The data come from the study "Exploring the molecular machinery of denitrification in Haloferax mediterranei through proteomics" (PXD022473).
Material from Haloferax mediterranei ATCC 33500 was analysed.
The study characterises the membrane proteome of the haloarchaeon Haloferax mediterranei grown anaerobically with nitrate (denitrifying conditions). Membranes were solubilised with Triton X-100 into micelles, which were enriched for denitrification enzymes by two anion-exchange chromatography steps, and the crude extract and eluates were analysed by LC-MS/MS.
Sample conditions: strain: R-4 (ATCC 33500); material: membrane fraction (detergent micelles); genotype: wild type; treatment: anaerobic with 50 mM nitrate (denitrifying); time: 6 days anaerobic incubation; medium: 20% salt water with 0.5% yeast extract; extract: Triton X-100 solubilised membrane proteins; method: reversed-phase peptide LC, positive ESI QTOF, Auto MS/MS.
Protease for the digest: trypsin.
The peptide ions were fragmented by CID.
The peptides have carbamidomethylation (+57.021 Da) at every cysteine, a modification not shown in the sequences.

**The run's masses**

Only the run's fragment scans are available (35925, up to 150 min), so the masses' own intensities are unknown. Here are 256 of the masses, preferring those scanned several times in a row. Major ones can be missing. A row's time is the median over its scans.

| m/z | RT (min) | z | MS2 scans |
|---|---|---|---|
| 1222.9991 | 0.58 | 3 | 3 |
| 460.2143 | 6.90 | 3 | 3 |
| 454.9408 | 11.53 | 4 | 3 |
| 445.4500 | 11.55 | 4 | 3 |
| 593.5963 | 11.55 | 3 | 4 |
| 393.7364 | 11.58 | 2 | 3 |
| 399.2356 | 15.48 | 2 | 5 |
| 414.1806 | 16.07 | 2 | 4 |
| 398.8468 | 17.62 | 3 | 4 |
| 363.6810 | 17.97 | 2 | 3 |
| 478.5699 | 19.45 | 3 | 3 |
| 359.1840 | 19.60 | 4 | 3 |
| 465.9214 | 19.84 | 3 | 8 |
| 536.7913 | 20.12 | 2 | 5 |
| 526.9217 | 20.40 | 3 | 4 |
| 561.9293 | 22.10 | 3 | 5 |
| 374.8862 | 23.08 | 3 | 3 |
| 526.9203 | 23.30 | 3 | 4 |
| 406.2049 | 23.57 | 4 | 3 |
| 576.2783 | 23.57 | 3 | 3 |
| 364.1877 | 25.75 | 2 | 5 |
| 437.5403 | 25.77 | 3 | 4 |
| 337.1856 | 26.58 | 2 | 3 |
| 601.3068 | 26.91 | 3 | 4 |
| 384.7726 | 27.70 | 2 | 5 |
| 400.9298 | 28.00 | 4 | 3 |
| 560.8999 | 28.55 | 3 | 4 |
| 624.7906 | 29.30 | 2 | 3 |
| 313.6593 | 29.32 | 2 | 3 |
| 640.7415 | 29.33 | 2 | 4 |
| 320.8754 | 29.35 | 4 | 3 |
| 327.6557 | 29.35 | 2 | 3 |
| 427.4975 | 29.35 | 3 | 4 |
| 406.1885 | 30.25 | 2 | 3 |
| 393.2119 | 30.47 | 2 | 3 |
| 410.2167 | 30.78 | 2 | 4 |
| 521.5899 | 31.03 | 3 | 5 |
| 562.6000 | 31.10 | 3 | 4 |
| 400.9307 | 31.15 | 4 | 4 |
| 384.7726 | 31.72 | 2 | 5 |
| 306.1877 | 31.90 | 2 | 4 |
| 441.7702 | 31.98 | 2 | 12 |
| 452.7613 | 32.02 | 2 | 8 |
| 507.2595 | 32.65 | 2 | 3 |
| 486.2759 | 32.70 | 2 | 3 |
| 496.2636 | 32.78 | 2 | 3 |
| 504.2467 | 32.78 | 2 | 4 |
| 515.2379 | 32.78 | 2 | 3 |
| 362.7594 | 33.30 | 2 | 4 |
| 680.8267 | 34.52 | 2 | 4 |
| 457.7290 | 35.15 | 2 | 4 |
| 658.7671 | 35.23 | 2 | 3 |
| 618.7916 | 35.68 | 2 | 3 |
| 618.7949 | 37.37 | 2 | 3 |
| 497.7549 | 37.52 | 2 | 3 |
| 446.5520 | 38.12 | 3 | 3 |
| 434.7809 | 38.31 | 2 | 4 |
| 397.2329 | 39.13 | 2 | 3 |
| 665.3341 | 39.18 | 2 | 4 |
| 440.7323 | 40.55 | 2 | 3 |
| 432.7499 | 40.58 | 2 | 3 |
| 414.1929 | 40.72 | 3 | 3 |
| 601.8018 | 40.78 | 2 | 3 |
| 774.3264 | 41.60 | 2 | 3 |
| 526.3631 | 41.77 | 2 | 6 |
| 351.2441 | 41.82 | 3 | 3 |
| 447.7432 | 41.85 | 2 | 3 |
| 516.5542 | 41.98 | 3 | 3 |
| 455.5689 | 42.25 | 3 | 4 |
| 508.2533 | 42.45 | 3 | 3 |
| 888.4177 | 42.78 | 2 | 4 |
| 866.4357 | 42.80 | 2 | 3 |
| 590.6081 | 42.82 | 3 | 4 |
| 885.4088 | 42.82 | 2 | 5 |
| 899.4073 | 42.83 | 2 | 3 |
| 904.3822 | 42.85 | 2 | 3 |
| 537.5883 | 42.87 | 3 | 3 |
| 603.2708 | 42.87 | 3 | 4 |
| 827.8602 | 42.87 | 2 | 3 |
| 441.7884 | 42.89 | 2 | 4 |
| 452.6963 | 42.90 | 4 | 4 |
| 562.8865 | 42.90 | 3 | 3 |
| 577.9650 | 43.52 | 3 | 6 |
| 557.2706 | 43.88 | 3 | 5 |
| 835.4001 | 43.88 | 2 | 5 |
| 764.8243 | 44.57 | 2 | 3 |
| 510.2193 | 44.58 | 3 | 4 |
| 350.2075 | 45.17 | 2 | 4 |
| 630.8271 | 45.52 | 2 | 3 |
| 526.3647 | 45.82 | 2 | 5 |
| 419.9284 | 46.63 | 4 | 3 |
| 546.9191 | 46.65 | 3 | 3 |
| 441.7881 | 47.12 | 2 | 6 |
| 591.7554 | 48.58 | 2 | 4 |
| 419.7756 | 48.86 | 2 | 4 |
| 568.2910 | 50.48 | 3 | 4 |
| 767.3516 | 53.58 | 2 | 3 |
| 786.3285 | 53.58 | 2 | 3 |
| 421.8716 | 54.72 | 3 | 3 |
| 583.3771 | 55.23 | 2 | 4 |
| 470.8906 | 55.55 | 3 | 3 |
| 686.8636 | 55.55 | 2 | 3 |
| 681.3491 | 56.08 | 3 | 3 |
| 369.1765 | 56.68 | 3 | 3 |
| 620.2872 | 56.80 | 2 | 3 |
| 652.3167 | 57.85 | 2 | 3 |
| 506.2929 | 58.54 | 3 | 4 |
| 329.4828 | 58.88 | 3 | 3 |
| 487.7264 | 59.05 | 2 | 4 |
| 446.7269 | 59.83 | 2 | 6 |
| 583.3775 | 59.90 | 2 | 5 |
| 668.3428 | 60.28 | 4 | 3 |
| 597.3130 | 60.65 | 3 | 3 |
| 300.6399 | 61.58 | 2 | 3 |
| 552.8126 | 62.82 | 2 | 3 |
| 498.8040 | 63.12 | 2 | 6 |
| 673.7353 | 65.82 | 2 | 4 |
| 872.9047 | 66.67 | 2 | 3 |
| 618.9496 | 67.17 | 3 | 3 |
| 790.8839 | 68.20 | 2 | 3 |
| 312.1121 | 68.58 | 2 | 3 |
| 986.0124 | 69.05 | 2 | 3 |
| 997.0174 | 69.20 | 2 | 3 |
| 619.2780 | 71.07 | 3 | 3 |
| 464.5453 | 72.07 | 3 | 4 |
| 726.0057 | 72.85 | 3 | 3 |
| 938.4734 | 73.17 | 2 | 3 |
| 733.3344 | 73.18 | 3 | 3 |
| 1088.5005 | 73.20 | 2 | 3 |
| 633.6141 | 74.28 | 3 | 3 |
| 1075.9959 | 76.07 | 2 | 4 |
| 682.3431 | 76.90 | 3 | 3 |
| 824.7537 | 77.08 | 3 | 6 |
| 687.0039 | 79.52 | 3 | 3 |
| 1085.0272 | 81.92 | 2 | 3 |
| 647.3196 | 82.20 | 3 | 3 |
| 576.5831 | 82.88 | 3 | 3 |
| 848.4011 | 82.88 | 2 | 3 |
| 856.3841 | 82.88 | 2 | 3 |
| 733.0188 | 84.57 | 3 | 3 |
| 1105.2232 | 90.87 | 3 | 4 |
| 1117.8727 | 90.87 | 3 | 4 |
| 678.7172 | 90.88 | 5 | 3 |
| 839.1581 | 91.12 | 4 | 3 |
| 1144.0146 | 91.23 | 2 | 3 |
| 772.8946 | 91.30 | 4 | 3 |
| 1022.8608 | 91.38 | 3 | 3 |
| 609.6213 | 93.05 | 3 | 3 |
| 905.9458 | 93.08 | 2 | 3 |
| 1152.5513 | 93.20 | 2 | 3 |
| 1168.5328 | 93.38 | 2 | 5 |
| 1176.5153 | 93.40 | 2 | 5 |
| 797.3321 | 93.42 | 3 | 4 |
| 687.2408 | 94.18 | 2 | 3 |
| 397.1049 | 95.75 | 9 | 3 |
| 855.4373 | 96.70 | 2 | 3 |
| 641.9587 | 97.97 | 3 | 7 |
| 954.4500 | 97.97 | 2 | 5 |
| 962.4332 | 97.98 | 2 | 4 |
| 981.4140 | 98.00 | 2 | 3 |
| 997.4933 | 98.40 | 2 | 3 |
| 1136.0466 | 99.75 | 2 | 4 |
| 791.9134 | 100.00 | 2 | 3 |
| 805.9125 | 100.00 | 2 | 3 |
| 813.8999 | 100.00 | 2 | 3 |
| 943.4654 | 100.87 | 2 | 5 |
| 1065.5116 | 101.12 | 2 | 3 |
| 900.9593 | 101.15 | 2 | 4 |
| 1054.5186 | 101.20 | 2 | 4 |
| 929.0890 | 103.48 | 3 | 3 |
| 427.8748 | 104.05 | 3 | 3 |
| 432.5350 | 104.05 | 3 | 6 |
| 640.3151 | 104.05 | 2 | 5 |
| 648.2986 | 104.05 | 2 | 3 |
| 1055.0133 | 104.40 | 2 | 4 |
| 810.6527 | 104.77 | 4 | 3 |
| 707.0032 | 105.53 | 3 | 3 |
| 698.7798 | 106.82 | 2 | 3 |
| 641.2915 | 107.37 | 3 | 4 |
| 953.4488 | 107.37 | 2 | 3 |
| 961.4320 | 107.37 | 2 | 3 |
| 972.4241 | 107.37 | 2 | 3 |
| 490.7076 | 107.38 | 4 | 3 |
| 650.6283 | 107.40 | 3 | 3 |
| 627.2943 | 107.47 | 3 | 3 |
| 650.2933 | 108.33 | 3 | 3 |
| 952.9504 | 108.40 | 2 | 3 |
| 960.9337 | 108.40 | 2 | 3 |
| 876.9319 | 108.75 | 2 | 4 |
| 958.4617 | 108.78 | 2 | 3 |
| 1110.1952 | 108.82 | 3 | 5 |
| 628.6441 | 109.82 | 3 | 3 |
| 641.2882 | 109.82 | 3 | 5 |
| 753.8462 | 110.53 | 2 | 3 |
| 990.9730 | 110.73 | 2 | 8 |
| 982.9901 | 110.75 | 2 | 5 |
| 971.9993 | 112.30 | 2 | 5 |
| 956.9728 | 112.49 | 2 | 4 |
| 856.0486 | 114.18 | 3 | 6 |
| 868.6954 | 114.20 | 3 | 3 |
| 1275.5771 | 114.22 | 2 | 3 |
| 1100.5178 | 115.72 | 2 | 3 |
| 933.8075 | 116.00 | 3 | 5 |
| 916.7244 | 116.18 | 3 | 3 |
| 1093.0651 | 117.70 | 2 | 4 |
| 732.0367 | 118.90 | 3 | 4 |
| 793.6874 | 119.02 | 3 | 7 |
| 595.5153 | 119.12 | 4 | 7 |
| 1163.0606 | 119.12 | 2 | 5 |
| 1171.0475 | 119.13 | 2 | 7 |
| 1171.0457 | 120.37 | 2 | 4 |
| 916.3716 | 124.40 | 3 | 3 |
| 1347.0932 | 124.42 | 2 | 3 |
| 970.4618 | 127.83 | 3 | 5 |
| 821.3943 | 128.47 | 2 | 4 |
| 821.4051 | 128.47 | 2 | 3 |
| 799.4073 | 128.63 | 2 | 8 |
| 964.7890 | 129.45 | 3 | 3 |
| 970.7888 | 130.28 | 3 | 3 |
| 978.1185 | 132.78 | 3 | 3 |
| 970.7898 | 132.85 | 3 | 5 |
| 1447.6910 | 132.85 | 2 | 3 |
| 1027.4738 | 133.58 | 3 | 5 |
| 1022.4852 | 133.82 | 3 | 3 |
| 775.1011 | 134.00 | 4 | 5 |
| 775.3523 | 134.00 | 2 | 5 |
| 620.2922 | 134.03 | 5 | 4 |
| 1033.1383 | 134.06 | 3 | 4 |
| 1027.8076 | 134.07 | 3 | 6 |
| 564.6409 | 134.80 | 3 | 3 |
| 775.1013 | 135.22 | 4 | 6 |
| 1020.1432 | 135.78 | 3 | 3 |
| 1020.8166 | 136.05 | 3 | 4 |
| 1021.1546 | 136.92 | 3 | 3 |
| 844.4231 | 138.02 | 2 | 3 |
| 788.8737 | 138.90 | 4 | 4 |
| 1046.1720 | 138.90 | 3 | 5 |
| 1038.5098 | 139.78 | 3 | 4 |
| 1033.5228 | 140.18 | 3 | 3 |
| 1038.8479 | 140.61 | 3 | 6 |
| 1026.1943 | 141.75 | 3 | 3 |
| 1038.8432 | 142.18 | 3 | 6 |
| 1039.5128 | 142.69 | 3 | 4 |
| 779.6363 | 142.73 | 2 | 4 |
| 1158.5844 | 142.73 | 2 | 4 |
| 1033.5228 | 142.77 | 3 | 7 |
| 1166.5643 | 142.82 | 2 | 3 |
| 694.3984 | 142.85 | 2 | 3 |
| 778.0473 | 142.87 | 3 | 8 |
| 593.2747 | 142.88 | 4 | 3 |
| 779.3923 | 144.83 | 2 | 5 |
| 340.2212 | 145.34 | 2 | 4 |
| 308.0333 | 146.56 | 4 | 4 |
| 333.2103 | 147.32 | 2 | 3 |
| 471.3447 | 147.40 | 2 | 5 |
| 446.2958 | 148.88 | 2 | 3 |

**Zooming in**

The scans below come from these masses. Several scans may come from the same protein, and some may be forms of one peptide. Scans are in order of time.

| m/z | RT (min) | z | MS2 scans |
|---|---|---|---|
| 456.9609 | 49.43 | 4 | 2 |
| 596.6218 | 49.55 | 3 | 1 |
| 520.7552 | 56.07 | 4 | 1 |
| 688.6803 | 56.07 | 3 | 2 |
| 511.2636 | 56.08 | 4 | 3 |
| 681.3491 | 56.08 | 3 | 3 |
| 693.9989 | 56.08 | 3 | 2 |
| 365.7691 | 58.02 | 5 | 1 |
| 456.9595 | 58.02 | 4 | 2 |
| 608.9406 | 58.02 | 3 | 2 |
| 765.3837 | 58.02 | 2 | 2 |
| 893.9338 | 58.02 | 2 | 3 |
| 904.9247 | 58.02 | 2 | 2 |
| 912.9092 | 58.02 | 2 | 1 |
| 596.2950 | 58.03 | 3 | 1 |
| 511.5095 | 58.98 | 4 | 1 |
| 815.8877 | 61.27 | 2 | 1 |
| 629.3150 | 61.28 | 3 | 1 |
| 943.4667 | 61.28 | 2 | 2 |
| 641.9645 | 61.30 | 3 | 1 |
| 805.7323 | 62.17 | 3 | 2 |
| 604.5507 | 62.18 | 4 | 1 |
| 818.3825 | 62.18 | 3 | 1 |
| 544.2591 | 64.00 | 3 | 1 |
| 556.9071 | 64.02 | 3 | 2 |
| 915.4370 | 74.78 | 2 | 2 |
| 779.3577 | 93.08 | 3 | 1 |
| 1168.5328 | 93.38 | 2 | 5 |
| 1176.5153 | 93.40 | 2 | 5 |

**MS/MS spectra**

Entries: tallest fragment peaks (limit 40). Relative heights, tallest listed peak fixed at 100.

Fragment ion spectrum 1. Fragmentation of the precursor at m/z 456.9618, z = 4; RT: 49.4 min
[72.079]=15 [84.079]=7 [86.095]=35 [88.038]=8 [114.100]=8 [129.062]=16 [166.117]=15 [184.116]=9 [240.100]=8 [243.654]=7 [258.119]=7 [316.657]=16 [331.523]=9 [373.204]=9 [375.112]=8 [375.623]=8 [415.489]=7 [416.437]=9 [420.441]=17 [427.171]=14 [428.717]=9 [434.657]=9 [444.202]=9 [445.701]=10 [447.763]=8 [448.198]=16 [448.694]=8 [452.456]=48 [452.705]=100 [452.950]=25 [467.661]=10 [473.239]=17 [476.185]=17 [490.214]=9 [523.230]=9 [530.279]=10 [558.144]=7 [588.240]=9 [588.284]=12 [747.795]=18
Matched peaks: -
Peptide: unidentified

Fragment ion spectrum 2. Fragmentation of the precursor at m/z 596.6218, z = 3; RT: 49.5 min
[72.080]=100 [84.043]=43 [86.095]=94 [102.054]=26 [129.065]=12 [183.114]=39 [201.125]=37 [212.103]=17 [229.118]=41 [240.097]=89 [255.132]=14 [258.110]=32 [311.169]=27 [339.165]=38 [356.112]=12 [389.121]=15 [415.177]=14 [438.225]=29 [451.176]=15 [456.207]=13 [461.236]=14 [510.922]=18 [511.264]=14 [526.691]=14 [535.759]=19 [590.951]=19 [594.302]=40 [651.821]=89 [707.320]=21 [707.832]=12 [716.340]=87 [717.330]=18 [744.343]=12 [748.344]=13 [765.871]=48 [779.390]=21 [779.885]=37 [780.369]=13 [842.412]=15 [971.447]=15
Matched peaks: 594.302 -> y10^2, 651.821 -> y11^2, 716.340 -> y12^2, 765.871 -> y13^2, 510.922 -> y13^3, 258.110 -> b2, 707.320 -> y12-H2O^2, 707.832 -> y12-NH3^2, 240.097 -> b2-H2O, 339.165 -> b3-H2O, 102.054 -> a1, 590.951 -> prec-NH3^3, 201.125 -> int(VE-CO), 229.118 -> int(VE), 72.080 -> imm. V, 84.043 -> imm. E-H2O, 86.095 -> imm. L/I
Peptide: EQVEN[Deamidated]ELAELEGDRR - probable, 85%; else another sequence or form - unlikely, 15%
Protein: A-type ATP synthase subunit E (atpE, I3R1C8)

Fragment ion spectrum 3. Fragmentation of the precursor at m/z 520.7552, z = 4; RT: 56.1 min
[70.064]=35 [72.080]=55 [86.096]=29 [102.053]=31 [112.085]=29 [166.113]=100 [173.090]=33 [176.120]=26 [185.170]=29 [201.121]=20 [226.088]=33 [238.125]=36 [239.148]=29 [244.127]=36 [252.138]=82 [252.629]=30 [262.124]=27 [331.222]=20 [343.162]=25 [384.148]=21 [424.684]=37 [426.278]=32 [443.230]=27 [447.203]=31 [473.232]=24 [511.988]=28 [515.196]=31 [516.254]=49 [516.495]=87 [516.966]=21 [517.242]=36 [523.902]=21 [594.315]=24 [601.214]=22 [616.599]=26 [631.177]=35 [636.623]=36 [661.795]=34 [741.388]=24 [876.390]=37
Matched peaks: -
Peptide: unassigned

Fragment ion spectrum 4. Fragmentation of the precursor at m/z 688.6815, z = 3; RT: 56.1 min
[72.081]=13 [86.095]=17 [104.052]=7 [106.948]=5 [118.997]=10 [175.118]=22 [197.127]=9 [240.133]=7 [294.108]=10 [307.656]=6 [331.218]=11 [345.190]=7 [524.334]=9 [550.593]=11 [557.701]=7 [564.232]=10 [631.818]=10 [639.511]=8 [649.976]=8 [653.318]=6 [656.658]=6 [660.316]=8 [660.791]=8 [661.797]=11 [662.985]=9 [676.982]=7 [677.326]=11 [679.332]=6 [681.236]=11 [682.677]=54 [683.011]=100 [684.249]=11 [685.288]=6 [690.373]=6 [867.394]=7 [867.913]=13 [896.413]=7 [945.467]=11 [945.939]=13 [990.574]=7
Matched peaks: 175.118 -> y1, 331.218 -> y2, 945.467 -> y8, 867.394 -> b15^2, 72.081 -> imm. V, 86.095 -> imm. L/I
Peptide: VREQVENELAELEGDRR, carrying a sodium ion in place of a proton (+21.982 Da) at an undetermined site - unlikely, 30%; else another sequence or form - likely, 70%
Protein: A-type ATP synthase subunit E (atpE, I3R1C8), if the peptide is right

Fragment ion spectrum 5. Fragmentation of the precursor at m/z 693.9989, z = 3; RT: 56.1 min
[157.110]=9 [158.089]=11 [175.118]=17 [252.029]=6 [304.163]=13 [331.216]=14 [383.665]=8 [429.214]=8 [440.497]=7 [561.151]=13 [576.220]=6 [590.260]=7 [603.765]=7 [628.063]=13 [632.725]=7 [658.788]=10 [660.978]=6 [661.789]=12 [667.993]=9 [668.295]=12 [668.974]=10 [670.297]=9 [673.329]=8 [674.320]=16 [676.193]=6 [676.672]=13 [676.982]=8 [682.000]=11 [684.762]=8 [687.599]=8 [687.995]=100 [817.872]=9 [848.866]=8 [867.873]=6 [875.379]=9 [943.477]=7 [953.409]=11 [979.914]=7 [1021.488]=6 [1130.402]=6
Matched peaks: 175.118 -> y1, 331.216 -> y2, 670.297 -> y11^2, 603.765 -> b10^2, 668.295 -> b11^2, 817.872 -> b14^2, 875.379 -> b15^2, 429.214 -> y3-NH3, 661.789 -> y11-NH3^2, 687.995 -> prec-H2O^3
Peptide: VREQVENELAELEGDRR plus a calcium ion in place of two protons (+37.947 Da), site not determined - possible, 40%; else another sequence or form - possible, 60%
Protein: A-type ATP synthase subunit E (atpE, I3R1C8), if the peptide is right

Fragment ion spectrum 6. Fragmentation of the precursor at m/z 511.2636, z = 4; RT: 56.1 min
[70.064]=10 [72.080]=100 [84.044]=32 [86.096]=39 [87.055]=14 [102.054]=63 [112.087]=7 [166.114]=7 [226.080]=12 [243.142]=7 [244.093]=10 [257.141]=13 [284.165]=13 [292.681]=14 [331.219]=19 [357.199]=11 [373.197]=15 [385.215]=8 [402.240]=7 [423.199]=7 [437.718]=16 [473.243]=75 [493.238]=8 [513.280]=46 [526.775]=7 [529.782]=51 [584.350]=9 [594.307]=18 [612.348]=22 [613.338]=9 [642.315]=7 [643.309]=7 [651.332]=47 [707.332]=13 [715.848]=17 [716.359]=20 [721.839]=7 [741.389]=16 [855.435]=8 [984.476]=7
Matched peaks: 331.219 -> y2, 166.114 -> y2^2, 373.197 -> y6^2, 437.718 -> y7^2, 473.243 -> y8^2, 529.782 -> y9^2, 594.307 -> y10^2, 651.332 -> y11^2, 715.848 -> y12^2, 385.215 -> b3, 513.280 -> b4, 257.141 -> b4^2, 612.348 -> b5, 741.389 -> b6, 855.435 -> b7, 984.476 -> b8, 642.315 -> y11-H2O^2, 707.332 -> y12-NH3^2, 584.350 -> a5, 244.093 -> int(EN), 72.080 -> imm. V, 84.044 -> imm. E-H2O, 86.096 -> imm. L/I, 87.055 -> imm. N, 102.054 -> imm. E, 112.087 -> imm. R-NH3
Peptide: VREQVENELAELEGDRR - confident, 99%
Protein: A-type ATP synthase subunit E (atpE, I3R1C8)

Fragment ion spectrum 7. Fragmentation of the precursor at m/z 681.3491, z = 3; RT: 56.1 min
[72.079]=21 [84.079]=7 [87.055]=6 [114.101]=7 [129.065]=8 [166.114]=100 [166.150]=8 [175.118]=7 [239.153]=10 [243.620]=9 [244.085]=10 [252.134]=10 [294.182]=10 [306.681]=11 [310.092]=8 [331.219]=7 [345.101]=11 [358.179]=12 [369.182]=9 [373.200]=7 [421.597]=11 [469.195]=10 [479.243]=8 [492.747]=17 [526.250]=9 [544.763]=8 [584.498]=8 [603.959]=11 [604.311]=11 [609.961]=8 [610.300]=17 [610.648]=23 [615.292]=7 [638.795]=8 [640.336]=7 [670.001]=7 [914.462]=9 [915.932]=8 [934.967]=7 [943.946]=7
Same neutral mass as scan 6, at another charge and at about the same time. Recurring here: scan 6's y2, y2^2 and y6^2.
Matched peaks: 175.118 -> y1, 331.219 -> y2, 166.114 -> y2^2, 252.134 -> y4^2, 373.200 -> y6^2, 306.681 -> b5^2, 492.747 -> b8^2, 243.620 -> y4-NH3^2, 615.292 -> y5-NH3, 239.153 -> b2-NH3, 72.079 -> imm. V, 87.055 -> imm. N
Peptide: VREQVENELAELEGDRR - probable, 90%
Protein: A-type ATP synthase subunit E (atpE, I3R1C8)

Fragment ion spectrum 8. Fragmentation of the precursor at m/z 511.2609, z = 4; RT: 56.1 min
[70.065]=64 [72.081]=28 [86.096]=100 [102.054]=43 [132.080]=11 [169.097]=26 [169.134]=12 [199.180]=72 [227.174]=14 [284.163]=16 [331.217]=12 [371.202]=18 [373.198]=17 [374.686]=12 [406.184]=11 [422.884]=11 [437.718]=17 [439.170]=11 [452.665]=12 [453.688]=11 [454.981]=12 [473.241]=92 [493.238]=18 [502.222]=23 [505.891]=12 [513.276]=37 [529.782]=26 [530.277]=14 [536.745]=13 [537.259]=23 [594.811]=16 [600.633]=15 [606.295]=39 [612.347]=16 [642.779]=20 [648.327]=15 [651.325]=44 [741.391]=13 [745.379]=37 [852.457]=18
The same precursor as scan 6 and at about the same time. Recurring here: scan 6's b5, b6, y2, y6^2, y7^2, y8^2, y9^2 and y11^2.
Matched peaks: 331.217 -> y2, 373.198 -> y6^2, 437.718 -> y7^2, 473.241 -> y8^2, 529.782 -> y9^2, 651.325 -> y11^2, 648.327 -> y16^3, 513.276 -> b4, 612.347 -> b5, 741.391 -> b6, 371.202 -> b6^2, 72.081 -> imm. V, 86.096 -> imm. L/I, 102.054 -> imm. E
Peptide: VREQVENELAELEGDRR - confident, 99%
Protein: A-type ATP synthase subunit E (atpE, I3R1C8)

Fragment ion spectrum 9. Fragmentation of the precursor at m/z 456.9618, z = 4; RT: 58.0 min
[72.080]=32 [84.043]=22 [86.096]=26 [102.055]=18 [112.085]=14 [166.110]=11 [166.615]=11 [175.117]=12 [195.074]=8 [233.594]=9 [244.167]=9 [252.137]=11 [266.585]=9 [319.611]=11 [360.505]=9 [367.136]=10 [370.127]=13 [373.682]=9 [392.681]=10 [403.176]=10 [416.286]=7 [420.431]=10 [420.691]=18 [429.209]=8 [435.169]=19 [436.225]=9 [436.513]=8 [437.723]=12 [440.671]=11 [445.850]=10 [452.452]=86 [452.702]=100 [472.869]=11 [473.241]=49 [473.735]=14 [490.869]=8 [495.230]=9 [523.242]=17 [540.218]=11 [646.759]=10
Matched peaks: 175.117 -> y1, 252.137 -> y4^2, 437.723 -> y7^2, 473.241 -> y8^2, 523.242 -> y13^3, 392.681 -> y13^4, 429.209 -> y7-NH3^2, 102.055 -> a1, 452.452 -> prec-H2O^4, 452.702 -> prec-NH3^4, 72.080 -> imm. V, 86.096 -> imm. L/I
Peptide: EQVENELAELEGDRR with a potassium ion in place of a proton (+37.956 Da) (unlocalised) - unlikely, 35%; else another sequence or form - likely, 65%
Protein: A-type ATP synthase subunit E (atpE, I3R1C8), if the peptide is right

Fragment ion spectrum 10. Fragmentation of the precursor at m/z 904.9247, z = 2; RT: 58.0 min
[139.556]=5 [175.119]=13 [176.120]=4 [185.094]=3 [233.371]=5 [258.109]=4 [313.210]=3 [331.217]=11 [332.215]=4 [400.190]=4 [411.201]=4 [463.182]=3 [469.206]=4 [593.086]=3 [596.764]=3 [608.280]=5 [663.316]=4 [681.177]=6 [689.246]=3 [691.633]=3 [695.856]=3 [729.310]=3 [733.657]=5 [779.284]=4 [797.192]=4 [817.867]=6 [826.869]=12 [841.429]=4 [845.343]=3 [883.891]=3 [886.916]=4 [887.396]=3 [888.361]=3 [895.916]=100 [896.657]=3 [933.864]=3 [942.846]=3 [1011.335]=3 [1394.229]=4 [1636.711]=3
Matched peaks: 175.119 -> y1, 331.217 -> y2, 258.109 -> b2, 729.310 -> b6, 817.867 -> b14^2, 313.210 -> y2-H2O, 895.916 -> prec-H2O^2
Peptide: EQVENELAELEGDRR plus a sodium ion in place of a proton (+21.982 Da), site not determined - unlikely, 35%; else another sequence or form - likely, 65%
Protein: A-type ATP synthase subunit E (atpE, I3R1C8), if the peptide is right

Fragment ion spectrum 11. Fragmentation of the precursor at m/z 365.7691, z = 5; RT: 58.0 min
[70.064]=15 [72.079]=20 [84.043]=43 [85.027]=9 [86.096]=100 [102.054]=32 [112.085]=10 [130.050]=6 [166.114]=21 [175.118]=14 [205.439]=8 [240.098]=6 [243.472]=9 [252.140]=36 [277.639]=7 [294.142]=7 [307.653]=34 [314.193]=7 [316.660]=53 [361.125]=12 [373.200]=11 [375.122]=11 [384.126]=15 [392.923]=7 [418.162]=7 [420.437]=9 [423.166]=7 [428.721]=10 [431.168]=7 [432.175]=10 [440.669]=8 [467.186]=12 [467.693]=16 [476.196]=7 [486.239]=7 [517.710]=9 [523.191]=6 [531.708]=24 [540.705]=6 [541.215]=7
Matched peaks: 175.118 -> y1, 166.114 -> y2^2, 252.140 -> y4^2, 316.660 -> y5^2, 373.200 -> y6^2, 314.193 -> y2-NH3, 486.239 -> y4-NH3, 307.653 -> y5-H2O^2, 428.721 -> y7-H2O^2, 240.098 -> b2-H2O, 102.054 -> a1, 72.079 -> imm. V, 84.043 -> imm. E-H2O, 86.096 -> imm. L/I
Peptide: EQVENELAELEGDRR with a potassium ion in place of a proton (+37.956 Da); the site is not settled - possible, 40%; else another sequence or form - possible, 60%
Protein: A-type ATP synthase subunit E (atpE, I3R1C8), if the peptide is right

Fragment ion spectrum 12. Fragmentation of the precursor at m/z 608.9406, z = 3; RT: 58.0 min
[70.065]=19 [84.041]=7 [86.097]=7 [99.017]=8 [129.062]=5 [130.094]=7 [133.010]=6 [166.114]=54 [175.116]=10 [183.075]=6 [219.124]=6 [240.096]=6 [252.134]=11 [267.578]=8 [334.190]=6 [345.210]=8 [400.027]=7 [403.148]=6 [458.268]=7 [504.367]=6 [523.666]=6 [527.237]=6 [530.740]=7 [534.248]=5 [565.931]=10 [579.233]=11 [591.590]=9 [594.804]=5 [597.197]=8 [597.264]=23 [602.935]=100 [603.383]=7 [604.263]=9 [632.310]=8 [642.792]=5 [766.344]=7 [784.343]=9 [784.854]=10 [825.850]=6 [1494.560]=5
Matched peaks: 175.116 -> y1, 166.114 -> y2^2, 252.134 -> y4^2, 632.310 -> y5, 784.343 -> y13^2, 1494.560 -> b13, 825.850 -> b14^2, 240.096 -> b2-H2O, 602.935 -> prec-H2O^3, 86.097 -> imm. L/I
Peptide: EQVENELAELEGDRR + a calcium ion in place of two protons (+37.947 Da) (site open) - possible, 40%; else another sequence or form - possible, 60%
Protein: A-type ATP synthase subunit E (atpE, I3R1C8), if the peptide is right

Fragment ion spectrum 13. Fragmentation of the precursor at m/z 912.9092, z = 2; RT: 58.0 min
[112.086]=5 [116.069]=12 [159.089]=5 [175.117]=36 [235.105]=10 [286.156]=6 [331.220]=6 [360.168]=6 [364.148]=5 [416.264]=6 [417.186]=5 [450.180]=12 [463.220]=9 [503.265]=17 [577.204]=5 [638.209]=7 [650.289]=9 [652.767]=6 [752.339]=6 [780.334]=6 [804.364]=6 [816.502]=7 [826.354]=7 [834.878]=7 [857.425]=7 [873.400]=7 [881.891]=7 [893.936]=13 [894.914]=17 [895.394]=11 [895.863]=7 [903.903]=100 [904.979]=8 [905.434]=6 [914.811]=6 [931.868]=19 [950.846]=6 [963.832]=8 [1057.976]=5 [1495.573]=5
Matched peaks: 175.117 -> y1, 331.220 -> y2, 503.265 -> y4, 638.209 -> b5, 857.425 -> y7-NH3, 903.903 -> prec-H2O^2, 112.086 -> imm. R-NH3
Peptide: EQVENELAELEGDRR and a calcium ion in place of two protons (+37.947 Da), position not fixed by the fragments - possible, 40%; else another sequence or form - possible, 60%
Protein: A-type ATP synthase subunit E (atpE, I3R1C8), if the peptide is right

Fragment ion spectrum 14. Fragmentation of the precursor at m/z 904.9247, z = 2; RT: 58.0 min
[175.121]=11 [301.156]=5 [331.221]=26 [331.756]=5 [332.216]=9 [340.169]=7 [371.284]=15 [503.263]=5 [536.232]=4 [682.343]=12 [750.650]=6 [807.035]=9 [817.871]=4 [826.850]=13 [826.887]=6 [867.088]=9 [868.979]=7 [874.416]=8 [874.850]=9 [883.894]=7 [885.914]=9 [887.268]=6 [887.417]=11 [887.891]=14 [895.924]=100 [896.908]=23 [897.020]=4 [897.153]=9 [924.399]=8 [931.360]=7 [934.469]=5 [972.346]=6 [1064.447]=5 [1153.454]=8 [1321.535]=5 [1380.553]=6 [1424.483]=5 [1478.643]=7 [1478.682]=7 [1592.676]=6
Matched peaks: -
Peptide: none found

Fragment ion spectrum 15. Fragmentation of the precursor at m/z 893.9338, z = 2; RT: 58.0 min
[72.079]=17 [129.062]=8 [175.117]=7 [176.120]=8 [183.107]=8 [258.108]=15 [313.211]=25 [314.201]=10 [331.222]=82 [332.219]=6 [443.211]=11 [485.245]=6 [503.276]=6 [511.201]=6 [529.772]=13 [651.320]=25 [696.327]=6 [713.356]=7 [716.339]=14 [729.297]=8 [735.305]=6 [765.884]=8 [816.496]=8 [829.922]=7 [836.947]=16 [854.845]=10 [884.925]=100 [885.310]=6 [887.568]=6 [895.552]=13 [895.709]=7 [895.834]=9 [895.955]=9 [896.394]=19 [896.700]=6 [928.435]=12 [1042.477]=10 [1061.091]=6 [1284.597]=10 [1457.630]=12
Compared with scan 8, this peptide measures about 255.16 Da lighter. Recurring here: that scan's y2 and y11^2. Moved by the same mass: scan 8's b4 to 258.108 (b2 here).
Matched peaks: 175.117 -> y1, 331.222 -> y2, 503.276 -> y4, 651.320 -> y11^2, 258.108 -> b2, 729.297 -> b6, 1042.477 -> b9, 1284.597 -> b11, 313.211 -> y2-H2O, 928.435 -> y8-NH3, 896.394 -> b8-NH3, 884.925 -> prec-H2O^2, 443.211 -> int(ELAE), 72.079 -> imm. V
Peptide: EQVENELAELEGDRR - confident, 99%
Protein: A-type ATP synthase subunit E (atpE, I3R1C8)

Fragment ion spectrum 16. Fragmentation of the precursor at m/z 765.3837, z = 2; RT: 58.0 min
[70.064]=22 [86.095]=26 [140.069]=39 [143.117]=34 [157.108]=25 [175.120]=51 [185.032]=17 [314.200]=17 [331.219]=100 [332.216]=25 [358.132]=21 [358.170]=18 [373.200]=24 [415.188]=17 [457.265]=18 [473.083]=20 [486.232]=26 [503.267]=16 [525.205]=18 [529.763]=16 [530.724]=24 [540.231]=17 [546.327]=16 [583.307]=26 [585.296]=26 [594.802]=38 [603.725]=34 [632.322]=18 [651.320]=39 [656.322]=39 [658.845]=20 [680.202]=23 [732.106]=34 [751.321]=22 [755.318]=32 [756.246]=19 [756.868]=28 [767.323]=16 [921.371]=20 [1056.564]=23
Against scan 15, this peptide measures about 257.10 Da lighter. Recurring here: scan 15's y1, y2, y4 and y11^2.
Matched peaks: 175.120 -> y1, 331.219 -> y2, 503.267 -> y4, 373.200 -> y6^2, 651.320 -> y11^2, 585.296 -> b5, 656.322 -> b6, 157.108 -> y1-H2O, 486.232 -> y4-NH3, 756.868 -> prec-NH3^2, 86.095 -> imm. L/I
Peptide: VENELAELEGDRR - confident, 99%
Protein: A-type ATP synthase subunit E (atpE, I3R1C8)

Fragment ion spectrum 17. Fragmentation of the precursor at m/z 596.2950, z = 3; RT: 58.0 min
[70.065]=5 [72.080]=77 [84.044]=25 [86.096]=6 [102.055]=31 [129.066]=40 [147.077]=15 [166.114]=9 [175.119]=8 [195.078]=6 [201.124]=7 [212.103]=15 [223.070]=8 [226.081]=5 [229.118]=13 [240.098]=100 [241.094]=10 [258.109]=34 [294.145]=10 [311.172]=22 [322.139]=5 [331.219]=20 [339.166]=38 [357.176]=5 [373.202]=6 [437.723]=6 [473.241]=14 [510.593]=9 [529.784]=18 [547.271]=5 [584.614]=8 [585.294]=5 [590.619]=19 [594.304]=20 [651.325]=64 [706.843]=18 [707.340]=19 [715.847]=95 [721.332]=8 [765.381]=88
The same neutral mass as scan 15, at another charge and at about the same time. The peaks in common include that scan's b2, y1, y2 and y11^2.
Matched peaks: 175.119 -> y1, 331.219 -> y2, 166.114 -> y2^2, 373.202 -> y6^2, 437.723 -> y7^2, 473.241 -> y8^2, 529.784 -> y9^2, 594.304 -> y10^2, 651.325 -> y11^2, 715.847 -> y12^2, 765.381 -> y13^2, 510.593 -> y13^3, 258.109 -> b2, 357.176 -> b3, 585.294 -> y10-H2O^2, 706.843 -> y12-H2O^2, 707.340 -> y12-NH3^2, 240.098 -> b2-H2O, 339.166 -> b3-H2O, 102.055 -> a1, 590.619 -> prec-NH3^3, 201.124 -> int(VE-CO), 229.118 -> int(VE), 72.080 -> imm. V, 84.044 -> imm. E-H2O, 86.096 -> imm. L/I
Peptide: EQVENELAELEGDRR - confident, 99%
Protein: A-type ATP synthase subunit E (atpE, I3R1C8)

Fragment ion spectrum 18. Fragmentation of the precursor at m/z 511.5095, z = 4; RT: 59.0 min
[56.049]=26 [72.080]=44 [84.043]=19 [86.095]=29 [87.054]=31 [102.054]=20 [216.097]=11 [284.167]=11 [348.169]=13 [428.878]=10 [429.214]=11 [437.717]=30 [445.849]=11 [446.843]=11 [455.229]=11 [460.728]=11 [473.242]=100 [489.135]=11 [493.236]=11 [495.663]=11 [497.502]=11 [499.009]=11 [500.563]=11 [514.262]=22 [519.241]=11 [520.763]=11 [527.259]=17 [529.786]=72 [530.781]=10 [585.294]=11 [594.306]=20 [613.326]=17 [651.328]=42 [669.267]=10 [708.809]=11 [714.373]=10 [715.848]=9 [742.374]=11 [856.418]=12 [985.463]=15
Compared with scan 6, the neutral mass is about 0.98 Da heavier. Recurring here: that scan's y8^2, y9^2, y10^2, y11^2 and y12^2. Shifted by that mass: scan 6's b4 to 514.262, b5 to 613.326, b6 to 742.374, b7 to 856.418, b8 to 985.463.
Matched peaks: 473.242 -> y8^2, 529.786 -> y9^2, 594.306 -> y10^2, 651.328 -> y11^2, 715.848 -> y12^2, 514.262 -> b4, 613.326 -> b5, 742.374 -> b6, 856.418 -> b7, 985.463 -> b8, 493.236 -> b8^2, 585.294 -> b10^2, 72.080 -> imm. V, 86.095 -> imm. L/I, 102.054 -> imm. E
Peptide: VREQ[Deamidated]VENELAELEGDRR - probable, 85%; else another sequence or form - unlikely, 15%
Protein: A-type ATP synthase subunit E (atpE, I3R1C8)

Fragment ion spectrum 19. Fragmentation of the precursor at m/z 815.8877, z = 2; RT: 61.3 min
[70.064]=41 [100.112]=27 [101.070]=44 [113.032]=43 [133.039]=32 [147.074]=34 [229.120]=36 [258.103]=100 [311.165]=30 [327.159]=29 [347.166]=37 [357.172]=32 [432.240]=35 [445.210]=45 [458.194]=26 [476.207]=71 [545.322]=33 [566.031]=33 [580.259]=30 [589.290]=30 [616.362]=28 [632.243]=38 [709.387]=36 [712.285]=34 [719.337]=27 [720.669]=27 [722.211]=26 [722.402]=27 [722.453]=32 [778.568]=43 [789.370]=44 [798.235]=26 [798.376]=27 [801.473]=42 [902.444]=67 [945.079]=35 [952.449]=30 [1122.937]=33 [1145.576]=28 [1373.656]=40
Matched peaks: 347.166 -> y3, 476.207 -> y4, 589.290 -> y5, 789.370 -> y7, 902.444 -> y8, 1373.656 -> y12, 258.103 -> b2, 357.172 -> b3, 458.194 -> y4-H2O, 712.285 -> b6-NH3, 101.070 -> imm. Q
Peptide: EQVENELAELEGDR - confident, 99%
Protein: A-type ATP synthase subunit E (atpE, I3R1C8)

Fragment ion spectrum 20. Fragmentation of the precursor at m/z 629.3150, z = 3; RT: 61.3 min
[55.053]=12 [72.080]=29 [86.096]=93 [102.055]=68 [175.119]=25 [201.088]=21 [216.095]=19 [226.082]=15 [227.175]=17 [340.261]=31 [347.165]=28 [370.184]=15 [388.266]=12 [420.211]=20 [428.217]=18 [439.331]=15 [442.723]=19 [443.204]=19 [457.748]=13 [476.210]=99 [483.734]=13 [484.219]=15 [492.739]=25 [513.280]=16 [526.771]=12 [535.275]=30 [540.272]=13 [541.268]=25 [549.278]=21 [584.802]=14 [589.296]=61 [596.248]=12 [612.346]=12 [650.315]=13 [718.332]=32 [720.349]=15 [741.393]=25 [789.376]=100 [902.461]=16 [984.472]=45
Relative to scan 8, this peptide measures about 156.09 Da lighter. Shared peaks include that scan's b4, b5 and b6. Moved by the same mass: scan 8's y2 to 175.119 (y1 here).
Matched peaks: 175.119 -> y1, 347.165 -> y3, 476.210 -> y4, 589.296 -> y5, 718.332 -> y6, 789.376 -> y7, 902.461 -> y8, 513.280 -> b4, 612.346 -> b5, 741.393 -> b6, 428.217 -> b7^2, 984.472 -> b8, 492.739 -> b8^2, 549.278 -> b9^2, 584.802 -> b10^2, 442.723 -> y8-H2O^2, 483.734 -> b8-H2O^2, 484.219 -> b8-NH3^2, 540.272 -> b9-H2O^2, 201.088 -> int(AE), 72.080 -> imm. V, 86.096 -> imm. L/I, 102.055 -> imm. E
Peptide: VREQVENELAELEGDR - confident, 99%
Protein: A-type ATP synthase subunit E (atpE, I3R1C8)

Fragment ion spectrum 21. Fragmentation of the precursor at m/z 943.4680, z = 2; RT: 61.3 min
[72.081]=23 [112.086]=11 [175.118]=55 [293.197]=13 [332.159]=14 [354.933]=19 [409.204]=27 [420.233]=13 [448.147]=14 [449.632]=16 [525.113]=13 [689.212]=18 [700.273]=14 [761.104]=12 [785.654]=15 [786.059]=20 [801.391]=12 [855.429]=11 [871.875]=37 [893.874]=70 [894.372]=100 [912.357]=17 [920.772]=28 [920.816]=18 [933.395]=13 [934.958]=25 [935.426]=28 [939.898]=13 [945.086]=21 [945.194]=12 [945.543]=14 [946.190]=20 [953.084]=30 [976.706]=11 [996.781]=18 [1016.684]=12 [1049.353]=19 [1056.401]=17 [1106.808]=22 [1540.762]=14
Matched peaks: 175.118 -> y1, 855.429 -> b7, 934.958 -> prec-NH3^2, 72.081 -> imm. V, 112.086 -> imm. R-NH3
Peptide: VREQVENELAELEGDR - possible, 60%; else another sequence or form - possible, 40%
Protein: A-type ATP synthase subunit E (atpE, I3R1C8), if the peptide is right

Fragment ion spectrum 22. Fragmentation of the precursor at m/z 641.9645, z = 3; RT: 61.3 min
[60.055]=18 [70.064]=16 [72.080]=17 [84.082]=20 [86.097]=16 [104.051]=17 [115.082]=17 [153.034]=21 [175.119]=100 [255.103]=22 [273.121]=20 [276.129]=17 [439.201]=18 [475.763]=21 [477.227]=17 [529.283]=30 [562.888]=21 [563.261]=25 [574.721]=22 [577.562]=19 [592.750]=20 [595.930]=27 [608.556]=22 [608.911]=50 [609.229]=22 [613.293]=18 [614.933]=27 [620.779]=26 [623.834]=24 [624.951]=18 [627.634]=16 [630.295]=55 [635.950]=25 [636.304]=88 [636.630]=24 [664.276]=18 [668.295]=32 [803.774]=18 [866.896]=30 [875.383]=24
Matched peaks: -
Peptide: unassigned

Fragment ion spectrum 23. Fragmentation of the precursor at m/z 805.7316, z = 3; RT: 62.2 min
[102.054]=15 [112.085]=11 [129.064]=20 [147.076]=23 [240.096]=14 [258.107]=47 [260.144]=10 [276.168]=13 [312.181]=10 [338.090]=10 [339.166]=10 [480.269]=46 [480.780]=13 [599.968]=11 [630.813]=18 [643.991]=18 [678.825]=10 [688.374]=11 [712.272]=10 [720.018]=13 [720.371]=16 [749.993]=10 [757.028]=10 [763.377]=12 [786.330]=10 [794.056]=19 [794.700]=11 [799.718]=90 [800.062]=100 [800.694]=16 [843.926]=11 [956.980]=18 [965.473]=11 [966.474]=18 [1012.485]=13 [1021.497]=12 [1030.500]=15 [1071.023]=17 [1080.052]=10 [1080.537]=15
Relative to scan 17, the neutral mass is about 628.31 Da heavier. Shared peaks include that scan's b2. Moved by the same mass, divided by the ion's charge: that scan's y2^2 to 480.269 (y7^2 here), y9^2 to 843.926 (y14^2 here), y11^2 to 965.473 (y16^2 here).
Matched peaks: 276.168 -> y2, 480.269 -> y7^2, 630.813 -> y10^2, 843.926 -> y14^2, 965.473 -> y16^2, 258.107 -> b2, 956.980 -> y16-NH3^2, 1021.497 -> y17-NH3^2, 1071.023 -> y18-NH3^2, 240.096 -> b2-H2O, 339.166 -> b3-H2O, 712.272 -> b6-NH3, 102.054 -> a1, 799.718 -> prec-H2O^3, 800.062 -> prec-NH3^3, 112.085 -> imm. R-NH3
Peptide: EQVENELAELEGDRREELTR - probable, 90%
Protein: A-type ATP synthase subunit E (atpE, I3R1C8)

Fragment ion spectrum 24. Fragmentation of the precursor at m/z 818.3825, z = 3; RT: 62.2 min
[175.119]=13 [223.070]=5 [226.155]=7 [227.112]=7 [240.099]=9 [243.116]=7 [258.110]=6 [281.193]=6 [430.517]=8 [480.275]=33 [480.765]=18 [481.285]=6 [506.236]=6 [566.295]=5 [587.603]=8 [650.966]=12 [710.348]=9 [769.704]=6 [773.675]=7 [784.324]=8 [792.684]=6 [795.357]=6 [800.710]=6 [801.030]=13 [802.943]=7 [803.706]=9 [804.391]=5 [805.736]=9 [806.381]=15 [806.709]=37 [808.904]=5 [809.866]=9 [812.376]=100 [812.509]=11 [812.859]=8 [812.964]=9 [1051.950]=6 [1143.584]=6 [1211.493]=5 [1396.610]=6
Matched peaks: 175.119 -> y1, 480.275 -> y7^2, 566.295 -> y9^2, 806.381 -> y13^2, 258.110 -> b2, 240.099 -> b2-H2O, 812.376 -> prec-H2O^3
Peptide: EQVENELAELEGDRREELTR with a potassium ion in place of a proton (+37.956 Da) (unlocalised) - possible, 40%; else another sequence or form - possible, 60%
Protein: A-type ATP synthase subunit E (atpE, I3R1C8), if the peptide is right

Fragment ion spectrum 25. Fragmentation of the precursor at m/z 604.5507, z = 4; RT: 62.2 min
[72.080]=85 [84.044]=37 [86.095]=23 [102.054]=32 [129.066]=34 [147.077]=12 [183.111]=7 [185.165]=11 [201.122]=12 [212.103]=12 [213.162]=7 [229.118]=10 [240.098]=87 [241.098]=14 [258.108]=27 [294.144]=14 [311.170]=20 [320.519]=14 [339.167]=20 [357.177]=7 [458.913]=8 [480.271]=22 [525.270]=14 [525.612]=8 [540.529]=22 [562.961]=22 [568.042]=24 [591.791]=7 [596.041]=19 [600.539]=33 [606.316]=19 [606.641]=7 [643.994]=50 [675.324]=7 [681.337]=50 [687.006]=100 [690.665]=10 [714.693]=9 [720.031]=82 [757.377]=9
Relative to scan 17, this peptide measures about 628.31 Da heavier. Recurring here: scan 17's b2 and b3. Moved by the same mass, divided by the ion's charge: that scan's y2^2 to 480.271 (y7^2 here), y13^3 to 720.031 (y18^3 here).
Matched peaks: 480.271 -> y7^2, 320.519 -> y7^3, 525.270 -> y13^3, 562.961 -> y14^3, 643.994 -> y16^3, 687.006 -> y17^3, 720.031 -> y18^3, 258.108 -> b2, 357.177 -> b3, 240.098 -> b2-H2O, 339.167 -> b3-H2O, 102.054 -> a1, 201.122 -> int(VE-CO), 229.118 -> int(VE), 72.080 -> imm. V, 84.044 -> imm. E-H2O, 86.095 -> imm. L/I
Peptide: EQVENELAELEGDRREELTR - probable, 90%
Protein: A-type ATP synthase subunit E (atpE, I3R1C8)

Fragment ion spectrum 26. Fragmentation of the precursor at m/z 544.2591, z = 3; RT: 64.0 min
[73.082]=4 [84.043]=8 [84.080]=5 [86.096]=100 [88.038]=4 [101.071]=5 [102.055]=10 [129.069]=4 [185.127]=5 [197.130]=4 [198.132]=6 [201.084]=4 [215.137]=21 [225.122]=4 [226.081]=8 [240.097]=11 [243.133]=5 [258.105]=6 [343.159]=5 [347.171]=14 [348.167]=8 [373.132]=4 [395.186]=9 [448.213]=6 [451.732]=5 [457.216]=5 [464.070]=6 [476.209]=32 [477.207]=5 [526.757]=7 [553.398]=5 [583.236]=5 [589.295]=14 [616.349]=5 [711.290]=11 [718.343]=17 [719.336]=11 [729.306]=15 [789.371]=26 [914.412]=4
The same neutral mass as scan 19, in a different charge state, but 3 min later. Recurring here: that scan's b2, y3, y4, y5 and y7.
Matched peaks: 347.171 -> y3, 476.209 -> y4, 589.295 -> y5, 718.343 -> y6, 789.371 -> y7, 395.186 -> y7^2, 451.732 -> y8^2, 258.105 -> b2, 729.306 -> b6, 240.097 -> b2-H2O, 583.236 -> b5-NH3, 711.290 -> b6-H2O, 102.055 -> a1, 185.127 -> int(LA), 215.137 -> int(EL-CO), 225.122 -> int(EL-H2O), 243.133 -> int(EL), 343.159 -> int(VEN), 373.132 -> int(ENE), 84.043 -> imm. E-H2O, 86.096 -> imm. L/I, 88.038 -> imm. D, 101.071 -> imm. Q
Peptide: EQVENELAELEGDR - confident, 99%
Protein: A-type ATP synthase subunit E (atpE, I3R1C8)

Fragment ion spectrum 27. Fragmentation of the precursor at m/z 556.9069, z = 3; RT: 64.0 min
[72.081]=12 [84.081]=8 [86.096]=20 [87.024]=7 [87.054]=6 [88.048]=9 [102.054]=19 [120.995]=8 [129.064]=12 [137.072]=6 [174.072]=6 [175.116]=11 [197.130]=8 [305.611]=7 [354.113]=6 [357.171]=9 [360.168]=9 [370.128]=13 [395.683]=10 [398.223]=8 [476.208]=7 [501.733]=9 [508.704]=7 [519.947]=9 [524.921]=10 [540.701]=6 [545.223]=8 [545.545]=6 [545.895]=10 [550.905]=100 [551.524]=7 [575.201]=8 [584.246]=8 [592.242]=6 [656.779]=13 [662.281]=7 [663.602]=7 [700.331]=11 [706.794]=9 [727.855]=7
Matched peaks: -
Peptide: no confident match

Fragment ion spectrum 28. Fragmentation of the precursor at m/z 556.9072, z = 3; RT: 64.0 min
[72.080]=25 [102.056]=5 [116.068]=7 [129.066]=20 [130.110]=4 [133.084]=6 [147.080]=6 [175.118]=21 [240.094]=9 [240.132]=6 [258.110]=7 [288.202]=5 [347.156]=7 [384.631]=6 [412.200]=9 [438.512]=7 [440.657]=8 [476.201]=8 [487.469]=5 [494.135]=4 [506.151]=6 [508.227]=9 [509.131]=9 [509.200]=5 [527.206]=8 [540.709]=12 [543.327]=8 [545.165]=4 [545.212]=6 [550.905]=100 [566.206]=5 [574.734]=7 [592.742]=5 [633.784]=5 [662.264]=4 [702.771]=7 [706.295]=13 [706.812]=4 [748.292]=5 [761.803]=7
Matched peaks: -
Peptide: no confident match

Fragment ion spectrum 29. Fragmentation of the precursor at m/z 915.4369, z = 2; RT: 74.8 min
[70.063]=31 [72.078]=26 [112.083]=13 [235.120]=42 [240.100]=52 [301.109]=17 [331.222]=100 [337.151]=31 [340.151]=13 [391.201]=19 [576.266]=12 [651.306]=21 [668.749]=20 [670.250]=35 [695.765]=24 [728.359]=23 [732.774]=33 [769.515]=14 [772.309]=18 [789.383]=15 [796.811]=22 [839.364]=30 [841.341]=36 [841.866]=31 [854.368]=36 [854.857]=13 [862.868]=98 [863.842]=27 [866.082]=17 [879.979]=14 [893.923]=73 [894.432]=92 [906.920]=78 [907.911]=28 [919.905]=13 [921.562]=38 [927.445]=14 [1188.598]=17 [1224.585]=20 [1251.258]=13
Matched peaks: -
Peptide: no reliable match

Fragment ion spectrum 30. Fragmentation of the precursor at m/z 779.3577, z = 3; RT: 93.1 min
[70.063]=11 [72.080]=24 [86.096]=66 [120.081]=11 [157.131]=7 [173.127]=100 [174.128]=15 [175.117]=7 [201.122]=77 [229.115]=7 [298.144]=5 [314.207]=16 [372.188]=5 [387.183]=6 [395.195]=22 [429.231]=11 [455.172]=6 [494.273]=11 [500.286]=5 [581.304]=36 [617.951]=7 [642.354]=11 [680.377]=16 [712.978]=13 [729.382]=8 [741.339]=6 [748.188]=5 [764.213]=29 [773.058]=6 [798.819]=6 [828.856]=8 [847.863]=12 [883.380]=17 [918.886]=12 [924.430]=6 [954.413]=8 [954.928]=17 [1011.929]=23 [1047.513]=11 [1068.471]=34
Matched peaks: 175.117 -> y1, 494.273 -> y4, 581.304 -> y5, 680.377 -> y6, 924.430 -> y8, 847.863 -> y14^2, 883.380 -> y15^2, 918.886 -> y16^2, 954.413 -> y17^2, 1011.929 -> y18^2, 1068.471 -> y19^2, 201.122 -> b2, 314.207 -> b3, 429.231 -> b4, 642.354 -> b7, 173.127 -> a2, 72.080 -> imm. V, 86.096 -> imm. L/I, 120.081 -> imm. F, 174.128 -> a2 isotope
Peptide: SLLDAAAVEFEDEDEVSVYGR, carrying a sodium ion in place of a proton (+21.982 Da) at an undetermined site - probable, 90%
Protein: A-type ATP synthase subunit E (atpE, I3R1C8)

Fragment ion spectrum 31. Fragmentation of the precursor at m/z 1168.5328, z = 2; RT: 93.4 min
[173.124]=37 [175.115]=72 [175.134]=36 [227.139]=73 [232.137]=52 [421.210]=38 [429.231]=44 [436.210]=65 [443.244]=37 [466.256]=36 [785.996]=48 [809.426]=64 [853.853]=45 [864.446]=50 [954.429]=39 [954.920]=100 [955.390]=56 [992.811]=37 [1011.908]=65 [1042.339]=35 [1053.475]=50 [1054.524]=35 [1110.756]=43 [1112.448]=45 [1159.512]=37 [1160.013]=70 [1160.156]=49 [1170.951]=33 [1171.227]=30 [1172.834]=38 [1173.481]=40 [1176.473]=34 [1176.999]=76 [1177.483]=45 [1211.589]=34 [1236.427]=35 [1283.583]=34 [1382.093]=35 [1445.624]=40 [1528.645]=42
Matched peaks: -
Peptide: no peptide assigned

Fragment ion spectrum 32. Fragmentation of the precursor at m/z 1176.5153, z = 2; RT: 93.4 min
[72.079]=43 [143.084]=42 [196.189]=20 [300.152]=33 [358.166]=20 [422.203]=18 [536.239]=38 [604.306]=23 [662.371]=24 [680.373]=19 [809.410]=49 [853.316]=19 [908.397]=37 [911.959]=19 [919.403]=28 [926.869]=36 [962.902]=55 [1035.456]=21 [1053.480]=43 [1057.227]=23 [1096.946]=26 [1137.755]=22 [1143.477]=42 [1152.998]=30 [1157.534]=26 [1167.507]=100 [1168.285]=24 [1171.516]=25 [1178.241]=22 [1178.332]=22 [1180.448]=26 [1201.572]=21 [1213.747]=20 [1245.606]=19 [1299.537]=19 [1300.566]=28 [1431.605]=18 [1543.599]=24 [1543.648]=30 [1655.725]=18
Matched peaks: -
Peptide: no peptide assigned

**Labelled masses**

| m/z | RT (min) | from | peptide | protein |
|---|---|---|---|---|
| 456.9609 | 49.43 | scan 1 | not assigned | - |
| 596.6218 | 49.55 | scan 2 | EQVEN[Deamidated]ELAELEGDRR | atpE |
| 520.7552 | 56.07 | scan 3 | not assigned | - |
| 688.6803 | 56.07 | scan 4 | VREQVENELAELEGDRR with a sodium ion in place of a proton (+21.982 Da); the site is not settled (only a guess) | atpE, if the peptide is right |
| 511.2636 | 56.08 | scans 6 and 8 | VREQVENELAELEGDRR | atpE |
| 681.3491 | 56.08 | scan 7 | VREQVENELAELEGDRR | atpE |
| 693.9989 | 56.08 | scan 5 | VREQVENELAELEGDRR and a calcium ion in place of two protons (+37.947 Da), position not fixed by the fragments (only a guess) | atpE, if the peptide is right |
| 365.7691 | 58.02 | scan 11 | EQVENELAELEGDRR with a potassium ion in place of a proton (+37.956 Da) (unlocalised) (only a guess) | atpE, if the peptide is right |
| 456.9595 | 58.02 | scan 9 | EQVENELAELEGDRR with a potassium ion in place of a proton (+37.956 Da) (unlocalised) (only a guess) | atpE, if the peptide is right |
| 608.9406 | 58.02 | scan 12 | EQVENELAELEGDRR plus a calcium ion in place of two protons (+37.947 Da), site not determined (only a guess) | atpE, if the peptide is right |
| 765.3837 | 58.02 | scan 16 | VENELAELEGDRR | atpE |
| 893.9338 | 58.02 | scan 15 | EQVENELAELEGDRR | atpE |
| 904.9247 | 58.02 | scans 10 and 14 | EQVENELAELEGDRR plus a sodium ion in place of a proton (+21.982 Da), site not determined (only a guess) | atpE, if the peptide is right |
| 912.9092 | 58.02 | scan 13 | EQVENELAELEGDRR and a calcium ion in place of two protons (+37.947 Da), position not fixed by the fragments (only a guess) | atpE, if the peptide is right |
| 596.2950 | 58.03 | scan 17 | EQVENELAELEGDRR | atpE |
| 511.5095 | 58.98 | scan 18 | VREQ[Deamidated]VENELAELEGDRR | atpE |
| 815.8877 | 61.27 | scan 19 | EQVENELAELEGDR | atpE |
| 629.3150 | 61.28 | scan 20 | VREQVENELAELEGDR | atpE |
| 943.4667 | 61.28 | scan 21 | VREQVENELAELEGDR (uncertain) | atpE, if the peptide is right |
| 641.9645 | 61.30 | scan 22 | not assigned | - |
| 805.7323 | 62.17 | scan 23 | EQVENELAELEGDRREELTR | atpE |
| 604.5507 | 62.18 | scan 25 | EQVENELAELEGDRREELTR | atpE |
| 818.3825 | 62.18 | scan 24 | EQVENELAELEGDRREELTR with a potassium ion in place of a proton (+37.956 Da) (unlocalised) (only a guess) | atpE, if the peptide is right |
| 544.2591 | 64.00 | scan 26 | EQVENELAELEGDR | atpE |
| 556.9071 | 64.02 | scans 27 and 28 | not assigned | - |
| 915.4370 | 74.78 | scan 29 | not assigned | - |
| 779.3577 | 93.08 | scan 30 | SLLDAAAVEFEDEDEVSVYGR and a sodium ion in place of a proton (+21.982 Da), position not fixed by the fragments | atpE |
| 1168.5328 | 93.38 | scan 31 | not assigned | - |
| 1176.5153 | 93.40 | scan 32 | not assigned | - |

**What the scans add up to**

- Scans 2, 6, 7, 8, 15, 16, 17, 18, 19, 20, 23, 25, 26 and 30: 7 peptides of A-type ATP synthase subunit E (atpE, I3R1C8). These scans cover residues 85-127 of its 194 residues. Scans 4, 5, 9, 10, 11, 12, 13, 21 and 24 may belong here too.